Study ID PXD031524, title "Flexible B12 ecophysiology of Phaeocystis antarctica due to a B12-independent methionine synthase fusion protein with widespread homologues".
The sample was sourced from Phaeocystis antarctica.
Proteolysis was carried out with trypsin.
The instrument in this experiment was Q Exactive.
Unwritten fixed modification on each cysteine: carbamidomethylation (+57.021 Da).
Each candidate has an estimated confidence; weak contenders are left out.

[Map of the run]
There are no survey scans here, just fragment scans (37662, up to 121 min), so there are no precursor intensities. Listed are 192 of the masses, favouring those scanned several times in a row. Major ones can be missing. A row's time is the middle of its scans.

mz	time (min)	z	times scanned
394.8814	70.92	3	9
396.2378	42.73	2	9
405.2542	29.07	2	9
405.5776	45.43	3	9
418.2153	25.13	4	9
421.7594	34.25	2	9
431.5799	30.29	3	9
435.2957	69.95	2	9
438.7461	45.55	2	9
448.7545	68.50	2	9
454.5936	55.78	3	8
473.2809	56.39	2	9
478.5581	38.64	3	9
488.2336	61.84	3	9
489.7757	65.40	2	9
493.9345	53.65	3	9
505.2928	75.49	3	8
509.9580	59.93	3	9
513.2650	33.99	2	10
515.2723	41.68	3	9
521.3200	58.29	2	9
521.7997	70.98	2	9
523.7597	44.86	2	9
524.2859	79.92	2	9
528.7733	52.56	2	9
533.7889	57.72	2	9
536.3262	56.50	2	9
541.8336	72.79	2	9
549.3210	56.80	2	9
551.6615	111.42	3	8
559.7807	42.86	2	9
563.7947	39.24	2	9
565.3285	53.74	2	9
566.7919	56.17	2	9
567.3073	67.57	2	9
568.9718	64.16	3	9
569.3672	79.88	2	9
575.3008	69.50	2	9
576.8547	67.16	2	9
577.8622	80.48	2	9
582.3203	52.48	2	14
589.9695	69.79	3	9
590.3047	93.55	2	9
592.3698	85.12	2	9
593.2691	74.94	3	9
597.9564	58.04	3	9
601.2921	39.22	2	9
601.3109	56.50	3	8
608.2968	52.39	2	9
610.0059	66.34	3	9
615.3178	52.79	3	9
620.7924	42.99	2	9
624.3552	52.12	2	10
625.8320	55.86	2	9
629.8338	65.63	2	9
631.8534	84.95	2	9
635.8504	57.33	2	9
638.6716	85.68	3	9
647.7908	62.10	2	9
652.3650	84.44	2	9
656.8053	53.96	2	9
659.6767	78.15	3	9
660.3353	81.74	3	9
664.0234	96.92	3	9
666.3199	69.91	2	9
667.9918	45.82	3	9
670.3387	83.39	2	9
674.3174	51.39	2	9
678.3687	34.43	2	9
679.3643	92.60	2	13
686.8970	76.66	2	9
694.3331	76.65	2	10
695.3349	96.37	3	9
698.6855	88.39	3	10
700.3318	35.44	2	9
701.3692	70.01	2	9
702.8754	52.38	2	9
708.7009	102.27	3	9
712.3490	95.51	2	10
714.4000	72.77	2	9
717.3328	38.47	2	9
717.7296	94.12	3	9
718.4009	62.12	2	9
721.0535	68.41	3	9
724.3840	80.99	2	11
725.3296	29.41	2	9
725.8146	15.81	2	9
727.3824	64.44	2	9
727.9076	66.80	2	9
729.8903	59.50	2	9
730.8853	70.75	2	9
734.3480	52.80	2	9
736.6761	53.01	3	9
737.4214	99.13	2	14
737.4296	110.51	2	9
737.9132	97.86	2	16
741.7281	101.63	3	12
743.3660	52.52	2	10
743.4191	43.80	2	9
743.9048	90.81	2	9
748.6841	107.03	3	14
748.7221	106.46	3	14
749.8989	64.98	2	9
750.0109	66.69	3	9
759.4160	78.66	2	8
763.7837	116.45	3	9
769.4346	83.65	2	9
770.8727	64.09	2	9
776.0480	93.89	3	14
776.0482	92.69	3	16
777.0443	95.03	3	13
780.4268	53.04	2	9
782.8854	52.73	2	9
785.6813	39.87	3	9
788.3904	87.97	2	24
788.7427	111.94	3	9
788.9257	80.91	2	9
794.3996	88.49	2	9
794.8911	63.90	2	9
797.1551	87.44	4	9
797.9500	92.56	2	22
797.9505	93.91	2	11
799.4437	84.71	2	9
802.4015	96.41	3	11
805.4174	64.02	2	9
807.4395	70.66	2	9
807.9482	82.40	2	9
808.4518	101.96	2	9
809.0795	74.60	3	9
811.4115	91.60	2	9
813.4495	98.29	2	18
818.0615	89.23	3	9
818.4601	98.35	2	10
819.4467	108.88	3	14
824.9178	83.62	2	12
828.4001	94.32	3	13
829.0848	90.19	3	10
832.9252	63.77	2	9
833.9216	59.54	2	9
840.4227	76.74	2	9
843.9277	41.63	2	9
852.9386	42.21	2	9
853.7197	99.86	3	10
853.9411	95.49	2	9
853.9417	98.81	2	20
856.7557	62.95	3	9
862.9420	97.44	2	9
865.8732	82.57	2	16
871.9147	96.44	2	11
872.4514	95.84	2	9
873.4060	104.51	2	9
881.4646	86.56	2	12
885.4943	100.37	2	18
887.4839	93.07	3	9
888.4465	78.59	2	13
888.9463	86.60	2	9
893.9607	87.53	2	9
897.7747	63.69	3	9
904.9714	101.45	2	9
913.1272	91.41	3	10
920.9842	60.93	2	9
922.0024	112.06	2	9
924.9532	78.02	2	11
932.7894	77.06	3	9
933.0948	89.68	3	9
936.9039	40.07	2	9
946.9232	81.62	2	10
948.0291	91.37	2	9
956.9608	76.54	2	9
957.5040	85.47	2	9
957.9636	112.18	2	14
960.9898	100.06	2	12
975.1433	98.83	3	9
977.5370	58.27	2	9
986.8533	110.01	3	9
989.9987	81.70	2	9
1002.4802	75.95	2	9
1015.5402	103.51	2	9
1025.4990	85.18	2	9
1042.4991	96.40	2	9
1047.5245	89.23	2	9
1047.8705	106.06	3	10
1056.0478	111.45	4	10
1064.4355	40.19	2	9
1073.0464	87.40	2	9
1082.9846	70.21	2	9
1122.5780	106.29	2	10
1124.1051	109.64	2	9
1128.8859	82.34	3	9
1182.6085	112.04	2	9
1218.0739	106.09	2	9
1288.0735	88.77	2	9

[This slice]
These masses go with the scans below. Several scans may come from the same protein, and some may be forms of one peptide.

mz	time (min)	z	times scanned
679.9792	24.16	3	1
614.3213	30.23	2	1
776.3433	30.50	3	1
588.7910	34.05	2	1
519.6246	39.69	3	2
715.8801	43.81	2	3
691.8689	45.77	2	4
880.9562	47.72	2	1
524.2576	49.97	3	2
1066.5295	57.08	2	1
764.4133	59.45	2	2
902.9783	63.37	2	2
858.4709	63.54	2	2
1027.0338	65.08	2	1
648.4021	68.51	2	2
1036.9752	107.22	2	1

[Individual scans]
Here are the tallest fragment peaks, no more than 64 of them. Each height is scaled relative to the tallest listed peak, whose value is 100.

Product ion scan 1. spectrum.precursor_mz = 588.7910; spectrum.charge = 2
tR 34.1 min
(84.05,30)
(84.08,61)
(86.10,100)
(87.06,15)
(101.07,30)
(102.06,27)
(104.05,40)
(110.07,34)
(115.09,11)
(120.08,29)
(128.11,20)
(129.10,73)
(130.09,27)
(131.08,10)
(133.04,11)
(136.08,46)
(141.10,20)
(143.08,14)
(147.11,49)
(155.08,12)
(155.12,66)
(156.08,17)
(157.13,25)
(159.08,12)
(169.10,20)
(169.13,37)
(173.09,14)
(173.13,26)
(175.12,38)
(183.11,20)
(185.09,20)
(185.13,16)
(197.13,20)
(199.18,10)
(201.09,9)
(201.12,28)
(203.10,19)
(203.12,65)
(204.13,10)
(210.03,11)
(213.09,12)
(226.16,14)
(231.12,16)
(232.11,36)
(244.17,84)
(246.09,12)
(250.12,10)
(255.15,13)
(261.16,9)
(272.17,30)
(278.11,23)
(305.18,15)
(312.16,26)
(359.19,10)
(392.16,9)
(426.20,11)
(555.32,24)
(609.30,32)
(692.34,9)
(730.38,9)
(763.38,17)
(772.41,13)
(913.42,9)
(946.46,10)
Fragment assignments:
  147.11 y1
  244.17 y2
  359.19 y3
  555.32 y5
  946.46 y8
  231.12 b2
  129.10 y1-H2O
  130.09 y1-NH3
  226.16 y2-H2O
  203.12 a2
  312.16 internal PVD
  392.16 internal NYN
  426.20 internal NPVD
  84.08 imm K-NH3
  87.06 imm N
  104.05 imm M
  136.08 imm Y
Best candidate: VMNYNPVDPK
Match probability: 0.99
Protein: transketolase (PANT1444_LOCUS1571, A0A7S0E1X1)

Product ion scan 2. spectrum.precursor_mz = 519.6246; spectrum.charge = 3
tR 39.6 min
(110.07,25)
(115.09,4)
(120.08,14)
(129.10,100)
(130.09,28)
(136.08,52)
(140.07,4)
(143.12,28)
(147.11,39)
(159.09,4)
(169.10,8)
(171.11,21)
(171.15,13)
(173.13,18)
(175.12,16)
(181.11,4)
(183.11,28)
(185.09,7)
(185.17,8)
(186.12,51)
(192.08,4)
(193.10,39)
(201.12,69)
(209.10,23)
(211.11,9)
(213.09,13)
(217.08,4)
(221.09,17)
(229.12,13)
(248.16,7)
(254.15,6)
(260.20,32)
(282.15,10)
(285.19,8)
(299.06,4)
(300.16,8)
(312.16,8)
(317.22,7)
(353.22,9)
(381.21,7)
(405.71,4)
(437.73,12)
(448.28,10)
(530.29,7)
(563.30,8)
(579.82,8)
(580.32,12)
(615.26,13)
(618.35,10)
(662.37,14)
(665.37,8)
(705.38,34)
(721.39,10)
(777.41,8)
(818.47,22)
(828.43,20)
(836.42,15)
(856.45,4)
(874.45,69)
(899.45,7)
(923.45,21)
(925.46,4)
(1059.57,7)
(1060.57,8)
Fragment assignments:
  147.11 y1
  260.20 y2
  563.30 y5
  662.37 y6
  874.45 y8
  437.73 y8++
  1059.57 y10
  530.29 y10++
  579.82 y11++
  229.12 b2
  300.16 b3
  129.10 y1-H2O
  130.09 y1-NH3
  856.45 y8-H2O
  211.11 b2-H2O
  282.15 b3-H2O
  381.21 b4-H2O
  201.12 a2
  285.19 internal VGK
  312.16 internal PDV
  615.26 internal PDVSTD
  1060.57 y10 isotope
Best candidate: EVAVVGKPDVSTDLK
Match probability: 0.99
Protein: Malic enzyme (PANT1444_LOCUS12195, A0A7S0HS31)

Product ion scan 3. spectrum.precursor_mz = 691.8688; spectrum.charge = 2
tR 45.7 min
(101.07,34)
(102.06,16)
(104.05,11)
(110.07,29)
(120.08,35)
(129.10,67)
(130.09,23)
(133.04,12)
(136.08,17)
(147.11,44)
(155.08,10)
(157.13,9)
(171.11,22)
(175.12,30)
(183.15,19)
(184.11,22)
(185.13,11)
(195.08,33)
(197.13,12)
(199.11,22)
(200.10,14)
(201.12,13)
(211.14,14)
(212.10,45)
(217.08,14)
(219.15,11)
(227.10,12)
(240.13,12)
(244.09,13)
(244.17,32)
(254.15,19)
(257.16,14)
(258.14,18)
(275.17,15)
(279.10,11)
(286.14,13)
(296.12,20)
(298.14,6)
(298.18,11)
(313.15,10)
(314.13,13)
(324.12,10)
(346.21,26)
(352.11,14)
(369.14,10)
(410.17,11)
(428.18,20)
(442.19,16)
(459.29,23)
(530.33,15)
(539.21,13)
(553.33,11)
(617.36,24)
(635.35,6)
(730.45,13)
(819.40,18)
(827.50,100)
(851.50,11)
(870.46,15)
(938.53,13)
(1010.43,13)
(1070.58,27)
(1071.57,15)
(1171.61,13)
Fragment assignments:
  147.11 y1
  275.17 y2
  346.21 y3
  459.29 y4
  530.33 y5
  617.36 y6
  730.45 y7
  827.50 y8
  1070.58 y10
  212.10 b2
  313.15 b3
  428.18 b4
  129.10 y1-H2O
  130.09 y1-NH3
  257.16 y2-H2O
  258.14 y2-NH3
  938.53 y9-NH3
  195.08 b2-NH3
  296.12 b3-NH3
  410.17 b4-H2O
  539.21 b5-NH3
  184.11 a2
  157.13 internal AL-CO
  171.11 internal PT-CO
  183.15 internal PL-CO
  185.13 internal AL
  199.11 internal PT
  200.10 internal AQ
  201.12 internal LS
  211.14 internal PL
  217.08 internal TD
  244.09 internal DQ
  298.18 internal PLS
  314.13 internal PTD
  442.19 internal PTDQ
  553.33 internal PLSALA
  101.07 imm Q
Best candidate: NPTDQPLSALAQK
Match probability: 0.99
Protein: transketolase (PANT1444_LOCUS1571, A0A7S0E1X1)

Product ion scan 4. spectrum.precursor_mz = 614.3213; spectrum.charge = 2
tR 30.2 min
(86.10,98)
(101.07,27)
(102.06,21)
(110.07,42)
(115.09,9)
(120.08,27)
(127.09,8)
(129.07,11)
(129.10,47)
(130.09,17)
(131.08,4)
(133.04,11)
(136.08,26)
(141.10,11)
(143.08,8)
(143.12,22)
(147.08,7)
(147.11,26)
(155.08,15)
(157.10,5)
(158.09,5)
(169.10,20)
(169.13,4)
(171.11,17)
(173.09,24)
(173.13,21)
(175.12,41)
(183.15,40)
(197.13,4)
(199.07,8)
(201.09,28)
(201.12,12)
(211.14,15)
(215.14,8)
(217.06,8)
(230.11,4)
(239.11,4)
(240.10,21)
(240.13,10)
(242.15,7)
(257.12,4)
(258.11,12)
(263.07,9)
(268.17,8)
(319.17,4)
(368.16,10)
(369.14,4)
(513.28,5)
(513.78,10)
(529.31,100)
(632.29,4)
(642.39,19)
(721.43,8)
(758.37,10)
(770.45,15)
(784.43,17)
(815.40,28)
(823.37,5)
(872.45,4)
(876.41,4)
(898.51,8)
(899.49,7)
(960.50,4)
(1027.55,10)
Fragment assignments:
  175.12 y1
  319.17 y3
  529.31 y5
  642.39 y6
  770.45 y7
  898.51 y8
  1027.55 y9
  201.09 b2
  158.09 y1-NH3
  173.09 a2
  86.10 imm L/I
  101.07 imm Q
  102.06 imm E
Best candidate: AEEQQIPLSGR
Match probability: 0.99
Protein: Casein kinase II subunit beta (PANT1444_LOCUS639, A0A7S0DWB1)

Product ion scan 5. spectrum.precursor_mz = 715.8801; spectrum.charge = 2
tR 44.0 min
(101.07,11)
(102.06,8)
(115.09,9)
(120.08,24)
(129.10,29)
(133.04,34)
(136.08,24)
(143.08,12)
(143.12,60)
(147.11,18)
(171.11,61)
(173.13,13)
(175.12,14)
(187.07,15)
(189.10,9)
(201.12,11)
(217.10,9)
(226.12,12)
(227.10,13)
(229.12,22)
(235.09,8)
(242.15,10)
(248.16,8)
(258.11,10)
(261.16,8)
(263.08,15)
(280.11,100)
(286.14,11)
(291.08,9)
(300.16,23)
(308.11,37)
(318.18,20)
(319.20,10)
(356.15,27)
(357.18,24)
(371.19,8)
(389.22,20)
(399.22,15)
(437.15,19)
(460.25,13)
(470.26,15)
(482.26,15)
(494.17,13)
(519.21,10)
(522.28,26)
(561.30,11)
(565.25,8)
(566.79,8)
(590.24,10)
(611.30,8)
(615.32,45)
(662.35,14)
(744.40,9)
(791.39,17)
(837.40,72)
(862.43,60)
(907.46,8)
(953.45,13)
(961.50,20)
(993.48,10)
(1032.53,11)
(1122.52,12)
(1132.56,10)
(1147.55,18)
Fragment assignments:
  147.11 y1
  261.16 y2
  318.18 y3
  389.22 y4
  460.25 y5
  561.30 y6
  662.35 y7
  791.39 y8
  862.43 y9
  961.50 y10
  1032.53 y11
  1147.55 y12
  171.11 b2
  399.22 b4
  470.26 b5
  129.10 y1-H2O
  143.12 a2
  242.15 internal AVA
  286.14 internal DAV
  300.16 internal LDA
  357.18 internal DAVA
  371.19 internal AVAE
  102.06 imm E
Best candidate: AVLDAVAETTAAGNK
Match probability: 0.99
Protein: Phosphoglycerate kinase (PANT1444_LOCUS7627, A0A7S0HHM6)

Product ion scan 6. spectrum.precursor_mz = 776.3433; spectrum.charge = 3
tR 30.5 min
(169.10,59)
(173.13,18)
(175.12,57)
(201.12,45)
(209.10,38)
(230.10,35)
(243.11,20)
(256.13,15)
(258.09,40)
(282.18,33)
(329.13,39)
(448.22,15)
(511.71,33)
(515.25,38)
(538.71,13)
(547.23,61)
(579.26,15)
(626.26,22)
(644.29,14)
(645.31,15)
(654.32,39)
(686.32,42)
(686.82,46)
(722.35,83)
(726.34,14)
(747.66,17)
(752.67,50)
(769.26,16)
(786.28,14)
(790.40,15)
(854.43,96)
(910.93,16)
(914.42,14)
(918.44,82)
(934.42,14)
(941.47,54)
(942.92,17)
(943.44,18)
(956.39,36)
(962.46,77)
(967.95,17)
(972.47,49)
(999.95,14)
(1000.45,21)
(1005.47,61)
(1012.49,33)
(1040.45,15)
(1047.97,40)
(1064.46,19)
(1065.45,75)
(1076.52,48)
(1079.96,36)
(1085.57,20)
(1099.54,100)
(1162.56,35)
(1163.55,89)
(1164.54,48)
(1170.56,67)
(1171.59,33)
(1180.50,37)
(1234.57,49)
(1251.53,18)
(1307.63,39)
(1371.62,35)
Fragment assignments:
  175.12 y1
  579.26 y5
  918.44 y8
  1005.47 y9
  1076.52 y10
  1163.55 y11
  1234.57 y12
  1371.62 y13
  686.32 y13++
  914.42 y18++
  942.92 y19++
  999.95 y20++
  1079.96 y21++
  752.67 y22+++
  169.10 b2
  329.13 b3
  786.28 b8
  956.39 b10
  547.23 b11++
  1251.53 b13
  626.26 b13++
  854.43 y8-CH4SO
  941.47 y9-CH4SO
  1099.54 y11-CH4SO
  1307.63 y13-CH4SO
  654.32 y13-CH4SO++
  910.93 y19-CH4SO++
  934.42 y19-NH3++
  967.95 y20-CH4SO++
  1047.97 y21-CH4SO++
  769.26 b8-NH3
  538.71 b11-NH3++
  256.13 internal ASP
  686.82 y13++ isotope
  1000.45 y20++ isotope
Best candidate: APCNGGDNAVHASASPLEGM[Oxidation]AER
Match probability: 0.98
Protein: Nucleoside-diphosphate kinase (PANT1444_LOCUS9086, A0A7S0EJZ2)

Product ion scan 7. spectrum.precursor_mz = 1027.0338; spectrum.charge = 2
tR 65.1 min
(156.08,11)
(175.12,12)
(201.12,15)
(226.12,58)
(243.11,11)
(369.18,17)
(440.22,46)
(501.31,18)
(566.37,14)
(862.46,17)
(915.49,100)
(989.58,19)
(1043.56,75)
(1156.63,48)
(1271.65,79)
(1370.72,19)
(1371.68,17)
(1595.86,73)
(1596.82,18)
Fragment assignments:
  175.12 y1
  501.31 y4
  915.49 y8
  1043.56 y10
  1156.63 y11
  1271.65 y12
  1370.72 y13
  1595.86 y15
  369.18 b4-H2O
  440.22 b5-H2O
  201.12 internal SL
  226.12 internal PQ
Best candidate: ASLDAPQVDLGAPTTDVQVR
Match probability: 0.90
Protein: UBX domain-containing protein (PANT1444_LOCUS12636, A0A7S0ESP5)

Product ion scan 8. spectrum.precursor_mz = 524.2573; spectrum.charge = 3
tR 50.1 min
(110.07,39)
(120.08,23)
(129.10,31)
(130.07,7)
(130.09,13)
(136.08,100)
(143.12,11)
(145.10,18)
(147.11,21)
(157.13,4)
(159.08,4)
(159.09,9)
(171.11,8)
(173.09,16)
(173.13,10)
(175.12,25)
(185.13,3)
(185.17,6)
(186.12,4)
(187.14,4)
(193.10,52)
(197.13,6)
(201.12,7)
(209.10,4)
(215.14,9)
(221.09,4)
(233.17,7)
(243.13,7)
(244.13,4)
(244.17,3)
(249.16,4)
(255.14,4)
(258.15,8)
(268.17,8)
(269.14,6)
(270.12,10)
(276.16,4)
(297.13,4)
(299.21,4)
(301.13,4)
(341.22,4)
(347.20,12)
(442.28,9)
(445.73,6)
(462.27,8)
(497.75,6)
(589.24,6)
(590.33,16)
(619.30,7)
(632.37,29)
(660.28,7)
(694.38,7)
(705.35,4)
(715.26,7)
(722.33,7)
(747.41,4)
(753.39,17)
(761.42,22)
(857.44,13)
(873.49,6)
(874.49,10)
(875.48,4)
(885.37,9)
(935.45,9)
Fragment assignments:
  147.11 y1
  276.16 y2
  347.20 y3
  694.38 y6
  857.44 y7
  497.75 y8++
  619.30 y10++
  221.09 b2
  129.10 y1-H2O
  130.09 y1-NH3
  258.15 y2-H2O
  193.10 a2
  110.07 imm H
  136.08 imm Y
Best candidate: GYIDQHYYAIAEK
Match probability: 0.99
Protein: Nucleoside-diphosphate kinase (PANT1444_LOCUS9086, A0A7S0EJZ2)

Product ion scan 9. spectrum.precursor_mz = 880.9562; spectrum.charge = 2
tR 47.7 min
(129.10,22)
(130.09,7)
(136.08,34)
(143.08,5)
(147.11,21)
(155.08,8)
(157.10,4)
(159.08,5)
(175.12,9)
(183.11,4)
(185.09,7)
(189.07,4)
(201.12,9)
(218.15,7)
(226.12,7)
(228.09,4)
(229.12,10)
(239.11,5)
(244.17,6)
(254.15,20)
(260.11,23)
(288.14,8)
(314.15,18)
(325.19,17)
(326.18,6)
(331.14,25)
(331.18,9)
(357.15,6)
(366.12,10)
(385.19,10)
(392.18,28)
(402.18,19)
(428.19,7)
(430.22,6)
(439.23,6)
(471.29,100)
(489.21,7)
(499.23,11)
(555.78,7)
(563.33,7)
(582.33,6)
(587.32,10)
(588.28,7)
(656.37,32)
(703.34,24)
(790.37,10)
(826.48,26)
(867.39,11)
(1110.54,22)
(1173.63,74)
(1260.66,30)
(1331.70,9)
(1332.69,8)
Fragment assignments:
  147.11 y1
  218.15 y2
  471.29 y5
  656.37 y7
  826.48 y9
  1173.63 y12
  587.32 y12++
  1260.66 y13
  1331.70 y14
  157.10 b2
  288.14 b3
  430.22 b5
  588.28 b7
  130.09 y1-NH3
  201.12 y2-NH3
  582.33 y6-NH3
  129.10 a2
  143.08 internal AA
  155.08 internal PG
  159.08 internal AS
  185.09 internal SP
  189.07 internal GM
  226.12 internal QP
  254.15 internal PGV
  260.11 internal GMA
  325.19 internal PGVA
  331.14 internal GMAA
  136.08 imm Y
Best candidate: VGMAAASPSYGLGQPGVAK
Match probability: 0.99
Protein: Uncharacterized protein (PANT1444_LOCUS762, A0A7S0DZC7)

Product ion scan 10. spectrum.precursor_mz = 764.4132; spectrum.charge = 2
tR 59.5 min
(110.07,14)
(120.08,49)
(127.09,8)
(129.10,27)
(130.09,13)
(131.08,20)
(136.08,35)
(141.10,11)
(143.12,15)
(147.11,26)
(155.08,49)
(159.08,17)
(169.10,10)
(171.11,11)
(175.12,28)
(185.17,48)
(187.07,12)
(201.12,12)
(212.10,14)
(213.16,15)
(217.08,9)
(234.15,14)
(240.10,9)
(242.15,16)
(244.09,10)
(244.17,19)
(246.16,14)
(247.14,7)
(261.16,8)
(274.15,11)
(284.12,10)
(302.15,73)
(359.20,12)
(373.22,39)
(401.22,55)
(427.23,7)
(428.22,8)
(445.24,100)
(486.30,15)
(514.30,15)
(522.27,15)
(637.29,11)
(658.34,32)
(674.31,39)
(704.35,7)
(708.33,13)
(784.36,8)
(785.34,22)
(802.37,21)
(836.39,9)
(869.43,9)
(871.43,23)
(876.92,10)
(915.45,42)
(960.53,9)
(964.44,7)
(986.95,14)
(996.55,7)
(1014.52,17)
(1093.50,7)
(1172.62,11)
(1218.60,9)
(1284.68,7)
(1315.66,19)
Fragment assignments:
  147.11 y1
  234.15 y2
  445.24 y4
  674.31 y7
  802.37 y8
  915.45 y9
  1014.52 y10
  1315.66 y13
  658.34 y13++
  213.16 b2
  514.30 b5
  129.10 y1-H2O
  130.09 y1-NH3
  427.23 y4-H2O
  428.22 y4-NH3
  784.36 y8-H2O
  785.34 y8-NH3
  185.17 a2
  127.09 internal PG-CO
  155.08 internal PG
  212.10 internal PN
  242.15 internal IQ
  247.14 internal FV
  302.15 internal PGF
  401.22 internal PGFV
  120.08 imm F
Best candidate: VIPGFVIQGGDPNSK
Match probability: 0.99
Protein: Peptidyl-prolyl cis-trans isomerase (PANT1444_LOCUS10763, A0A7S0EML3)

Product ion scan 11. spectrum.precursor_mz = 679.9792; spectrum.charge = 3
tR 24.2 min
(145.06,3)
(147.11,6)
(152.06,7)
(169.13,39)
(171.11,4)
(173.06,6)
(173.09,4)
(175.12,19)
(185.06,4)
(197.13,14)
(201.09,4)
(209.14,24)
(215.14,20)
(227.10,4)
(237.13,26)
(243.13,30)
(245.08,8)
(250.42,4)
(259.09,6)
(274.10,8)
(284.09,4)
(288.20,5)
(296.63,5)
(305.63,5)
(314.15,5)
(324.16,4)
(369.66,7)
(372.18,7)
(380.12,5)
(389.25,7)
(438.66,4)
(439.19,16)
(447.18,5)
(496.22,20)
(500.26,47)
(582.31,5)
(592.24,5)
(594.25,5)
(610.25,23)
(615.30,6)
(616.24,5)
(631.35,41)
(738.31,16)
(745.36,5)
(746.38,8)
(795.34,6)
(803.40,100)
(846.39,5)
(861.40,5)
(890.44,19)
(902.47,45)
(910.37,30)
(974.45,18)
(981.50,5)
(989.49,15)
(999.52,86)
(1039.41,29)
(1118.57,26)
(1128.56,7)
Fragment assignments:
  175.12 y1
  288.20 y2
  389.25 y3
  631.35 y5
  746.38 y6
  803.40 y7
  902.47 y8
  999.52 y9
  500.26 y9++
  1128.56 y10
  237.13 b2
  324.16 b3
  439.19 b4
  496.22 b5
  610.25 b6
  305.63 b6++
  738.31 b7
  369.66 b7++
  795.34 b8
  910.37 b9
  1039.41 b10
  981.50 y9-H2O
  592.24 b6-H2O
  296.63 b6-H2O++
  447.18 b9-NH3++
  209.14 a2
  145.06 internal DG-CO
  169.13 internal PV-CO
  173.06 internal DG
  197.13 internal PV
  215.14 internal TI
  227.10 internal EP
  245.08 internal DE
Best candidate: HVSDGNQGDEPVGDNQTIR
Match probability: 0.99
Protein: peptidylprolyl isomerase (PANT1444_LOCUS752, A0A7S0DXJ2)

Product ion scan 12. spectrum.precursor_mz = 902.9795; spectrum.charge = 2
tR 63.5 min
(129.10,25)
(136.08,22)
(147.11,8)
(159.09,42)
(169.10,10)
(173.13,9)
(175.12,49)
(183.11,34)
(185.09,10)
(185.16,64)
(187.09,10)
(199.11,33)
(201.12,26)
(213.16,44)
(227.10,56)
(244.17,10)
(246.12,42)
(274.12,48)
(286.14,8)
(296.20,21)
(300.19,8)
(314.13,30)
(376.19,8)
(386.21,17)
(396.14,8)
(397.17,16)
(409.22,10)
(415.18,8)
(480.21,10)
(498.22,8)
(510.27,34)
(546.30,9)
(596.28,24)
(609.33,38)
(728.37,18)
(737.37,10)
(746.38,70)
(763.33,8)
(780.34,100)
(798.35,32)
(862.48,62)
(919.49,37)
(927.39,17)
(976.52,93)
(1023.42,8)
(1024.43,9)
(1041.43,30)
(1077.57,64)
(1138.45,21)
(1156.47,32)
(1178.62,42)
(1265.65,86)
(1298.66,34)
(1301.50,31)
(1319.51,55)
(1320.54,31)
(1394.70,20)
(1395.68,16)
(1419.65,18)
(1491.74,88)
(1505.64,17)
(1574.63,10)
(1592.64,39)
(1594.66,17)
Fragment assignments:
  175.12 y1
  409.22 y3
  510.27 y4
  609.33 y5
  862.48 y8
  919.49 y9
  1394.70 y14
  1491.74 y15
  746.38 y15++
  201.12 b2
  737.37 y15-H2O++
  183.11 b2-H2O
  296.20 b3-H2O
  1178.62 b13-H2O
  173.13 a2
  300.19 internal VVT
Best candidate: VTLPGSTMVGPGVVTSFR
Match probability: 0.90
Protein: Uncharacterized protein (PANT1444_LOCUS16340, A0A7S0F3H7)

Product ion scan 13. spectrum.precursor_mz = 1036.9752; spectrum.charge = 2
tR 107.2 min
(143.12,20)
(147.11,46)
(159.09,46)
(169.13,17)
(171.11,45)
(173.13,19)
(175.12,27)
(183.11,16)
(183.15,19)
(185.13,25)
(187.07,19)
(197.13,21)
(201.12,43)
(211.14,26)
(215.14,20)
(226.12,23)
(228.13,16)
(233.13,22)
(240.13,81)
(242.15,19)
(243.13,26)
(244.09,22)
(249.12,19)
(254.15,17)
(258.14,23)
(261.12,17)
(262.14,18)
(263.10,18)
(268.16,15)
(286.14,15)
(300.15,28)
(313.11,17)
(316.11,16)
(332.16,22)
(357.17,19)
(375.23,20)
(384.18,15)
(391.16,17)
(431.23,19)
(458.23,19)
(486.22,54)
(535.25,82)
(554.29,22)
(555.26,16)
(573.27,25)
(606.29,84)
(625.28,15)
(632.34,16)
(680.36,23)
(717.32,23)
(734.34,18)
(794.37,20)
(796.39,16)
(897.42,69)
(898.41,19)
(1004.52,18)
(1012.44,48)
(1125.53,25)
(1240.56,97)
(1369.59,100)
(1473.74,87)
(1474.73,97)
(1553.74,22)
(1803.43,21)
Fragment assignments:
  147.11 y1
  262.14 y2
  375.23 y3
  535.25 y4
  606.29 y5
  734.34 y6
  897.42 y7
  1012.44 y8
  1125.53 y9
  1240.56 y10
  1369.59 y11
  1553.74 y13
  258.14 b3
  717.32 y6-NH3
  240.13 b3-H2O
  573.27 b6-H2O
  300.15 internal DAL
Best candidate: GSIFDALEDLDYQACLDK
Match probability: 0.99
Protein: Nucleoside-diphosphate kinase (PANT1444_LOCUS9086, A0A7S0EJZ2)

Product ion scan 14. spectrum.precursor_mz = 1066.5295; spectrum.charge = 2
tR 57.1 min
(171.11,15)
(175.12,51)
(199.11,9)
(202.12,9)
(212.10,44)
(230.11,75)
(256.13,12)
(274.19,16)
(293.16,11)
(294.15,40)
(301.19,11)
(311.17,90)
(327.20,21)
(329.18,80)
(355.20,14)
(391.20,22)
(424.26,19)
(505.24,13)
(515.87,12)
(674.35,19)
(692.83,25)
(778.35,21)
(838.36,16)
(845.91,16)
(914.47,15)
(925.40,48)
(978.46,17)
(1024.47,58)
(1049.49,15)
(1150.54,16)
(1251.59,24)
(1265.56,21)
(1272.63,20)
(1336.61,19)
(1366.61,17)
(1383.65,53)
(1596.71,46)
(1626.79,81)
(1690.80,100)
Fragment assignments:
  294.15 y2
  391.20 y3
  505.24 y4
  778.35 y7
  978.46 y9
  1049.49 y10
  1150.54 y11
  1265.56 y12
  1336.61 y13
  1690.80 y17
  845.91 y17++
  230.11 b2
  329.18 b3
  327.20 y3-CH4SO
  1626.79 y17-CH4SO
  212.10 b2-H2O
  311.17 b3-H2O
  424.26 b4-H2O
  202.12 a2
  301.19 a3
  199.11 internal PT
  256.13 internal PTG
  355.20 internal PTGV
Best candidate: QTVLPTGVADTASLSGENPM[Oxidation]K
Match probability: 0.99
Protein: Casein kinase II subunit beta (PANT1444_LOCUS639, A0A7S0DWB1)
Probable second peptide in the scan: GIM[Oxidation]GYTEDQVVSTDFQGDR, charge 2, m/z 1067.48; its peaks: b2 171.11, y1 175.12, y8 925.40, y9 1024.47, y11 1251.59, y14 1596.71

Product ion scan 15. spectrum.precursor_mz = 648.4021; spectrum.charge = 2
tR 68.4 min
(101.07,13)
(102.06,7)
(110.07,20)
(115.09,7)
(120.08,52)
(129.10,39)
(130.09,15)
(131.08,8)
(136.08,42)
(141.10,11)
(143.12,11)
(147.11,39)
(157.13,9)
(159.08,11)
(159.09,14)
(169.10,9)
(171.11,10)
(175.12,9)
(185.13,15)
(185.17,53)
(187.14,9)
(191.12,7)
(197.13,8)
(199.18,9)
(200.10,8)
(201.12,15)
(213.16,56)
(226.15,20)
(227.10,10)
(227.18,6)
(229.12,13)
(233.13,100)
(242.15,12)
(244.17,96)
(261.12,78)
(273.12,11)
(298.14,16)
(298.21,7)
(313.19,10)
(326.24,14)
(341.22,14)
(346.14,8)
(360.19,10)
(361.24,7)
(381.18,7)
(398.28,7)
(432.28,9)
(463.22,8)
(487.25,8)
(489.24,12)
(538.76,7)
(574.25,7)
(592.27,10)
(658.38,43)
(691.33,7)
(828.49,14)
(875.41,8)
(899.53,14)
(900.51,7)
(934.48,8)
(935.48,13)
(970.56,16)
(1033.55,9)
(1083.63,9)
Fragment assignments:
  147.11 y1
  361.24 y3
  432.28 y4
  658.38 y6
  828.49 y8
  899.53 y9
  970.56 y10
  213.16 b2
  326.24 b3
  129.10 y1-H2O
  130.09 y1-NH3
  185.17 a2
  200.10 internal AAG
  242.15 internal AGI
  298.14 internal PEA
  298.21 internal LLA
  313.19 internal LAAG
  102.06 imm E
Best candidate: VLLAAGIPEATLK
Match probability: 0.99
Protein: Nucleoside-diphosphate kinase (PANT1444_LOCUS9086, A0A7S0EJZ2)

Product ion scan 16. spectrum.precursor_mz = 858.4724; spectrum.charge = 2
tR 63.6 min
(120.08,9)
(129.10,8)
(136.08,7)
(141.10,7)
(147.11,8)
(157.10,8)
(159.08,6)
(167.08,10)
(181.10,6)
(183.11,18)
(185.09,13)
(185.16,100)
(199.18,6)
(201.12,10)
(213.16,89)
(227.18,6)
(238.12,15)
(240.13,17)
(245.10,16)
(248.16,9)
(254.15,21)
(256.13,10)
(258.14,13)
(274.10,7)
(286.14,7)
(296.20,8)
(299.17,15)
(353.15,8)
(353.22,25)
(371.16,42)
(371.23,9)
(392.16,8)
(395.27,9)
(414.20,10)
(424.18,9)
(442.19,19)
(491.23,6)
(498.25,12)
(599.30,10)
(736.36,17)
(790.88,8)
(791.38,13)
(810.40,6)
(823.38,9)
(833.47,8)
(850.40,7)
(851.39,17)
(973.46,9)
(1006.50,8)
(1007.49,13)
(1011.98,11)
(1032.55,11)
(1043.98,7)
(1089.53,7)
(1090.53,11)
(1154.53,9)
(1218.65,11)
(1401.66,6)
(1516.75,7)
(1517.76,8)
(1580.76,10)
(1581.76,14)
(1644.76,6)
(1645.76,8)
Fragment assignments:
  147.11 y1
  1032.55 y10
  1218.65 y12
  213.16 b2
  129.10 y1-H2O
  201.12 y2-NH3
  185.16 a2
  240.13 internal GLS-H2O
  258.14 internal GLS
  286.14 internal DGL
  299.17 internal VAQ
  371.23 internal LSVA
  136.08 imm Y
Best candidate: LVDGLSVAQGPNYALAK
Match probability: 0.90
Protein: very-long-chain (3R)-3-hydroxyacyl-CoA dehydratase (PANT1444_LOCUS19304, A0A7S0I1D9)

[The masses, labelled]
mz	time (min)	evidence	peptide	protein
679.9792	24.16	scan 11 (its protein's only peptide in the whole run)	HVSDGNQGDEPVGDNQTIR	peptidylprolyl isomerase (A0A7S0DXJ2) (rests on one peptide)
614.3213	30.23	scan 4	AEEQQIPLSGR	Casein kinase II subunit beta (A0A7S0DWB1)
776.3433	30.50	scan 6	APCNGGDNAVHASASPLEGM[Oxidation]AER	Nucleoside-diphosphate kinase (A0A7S0EJZ2)
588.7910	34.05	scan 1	VMNYNPVDPK	transketolase (A0A7S0E1X1)
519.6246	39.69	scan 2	EVAVVGKPDVSTDLK	Malic enzyme (A0A7S0HS31)
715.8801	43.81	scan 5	AVLDAVAETTAAGNK	Phosphoglycerate kinase (A0A7S0HHM6)
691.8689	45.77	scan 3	NPTDQPLSALAQK	transketolase (A0A7S0E1X1)
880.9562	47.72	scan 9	VGMAAASPSYGLGQPGVAK	Uncharacterized protein (A0A7S0DZC7)
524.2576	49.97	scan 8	GYIDQHYYAIAEK	Nucleoside-diphosphate kinase (A0A7S0EJZ2)
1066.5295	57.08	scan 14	QTVLPTGVADTASLSGENPM[Oxidation]K	Casein kinase II subunit beta (A0A7S0DWB1)
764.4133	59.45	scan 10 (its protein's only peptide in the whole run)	VIPGFVIQGGDPNSK	Peptidyl-prolyl cis-trans isomerase (A0A7S0EML3) (rests on one peptide)
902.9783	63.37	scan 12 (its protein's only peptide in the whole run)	VTLPGSTMVGPGVVTSFR	Uncharacterized protein (A0A7S0F3H7) (rests on one peptide)
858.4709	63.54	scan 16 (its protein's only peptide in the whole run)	LVDGLSVAQGPNYALAK	very-long-chain (3R)-3-hydroxyacyl-CoA dehydratase (A0A7S0I1D9) (rests on one peptide)
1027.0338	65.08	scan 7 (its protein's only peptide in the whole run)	ASLDAPQVDLGAPTTDVQVR	UBX domain-containing protein (A0A7S0ESP5) (rests on one peptide)
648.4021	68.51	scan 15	VLLAAGIPEATLK	Nucleoside-diphosphate kinase (A0A7S0EJZ2)
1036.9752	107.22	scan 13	GSIFDALEDLDYQACLDK	Nucleoside-diphosphate kinase (A0A7S0EJZ2)

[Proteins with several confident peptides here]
- Scans 1 and 3: 2 peptides of transketolase (PANT1444_LOCUS1571, A0A7S0E1X1). These scans cover residues 50-62 and 126-135 of its 763 residues.
- Scans 4 and 14: 2 peptides of Casein kinase II subunit beta (PANT1444_LOCUS639, A0A7S0DWB1). These scans cover residues 149-169 and 230-240 of its 258 residues.
- Scans 6, 8, 13 and 15: 4 peptides of Nucleoside-diphosphate kinase (PANT1444_LOCUS9086, A0A7S0EJZ2). These scans cover residues 55-67, 223-245, 261-273 and 296-313 of its 320 residues.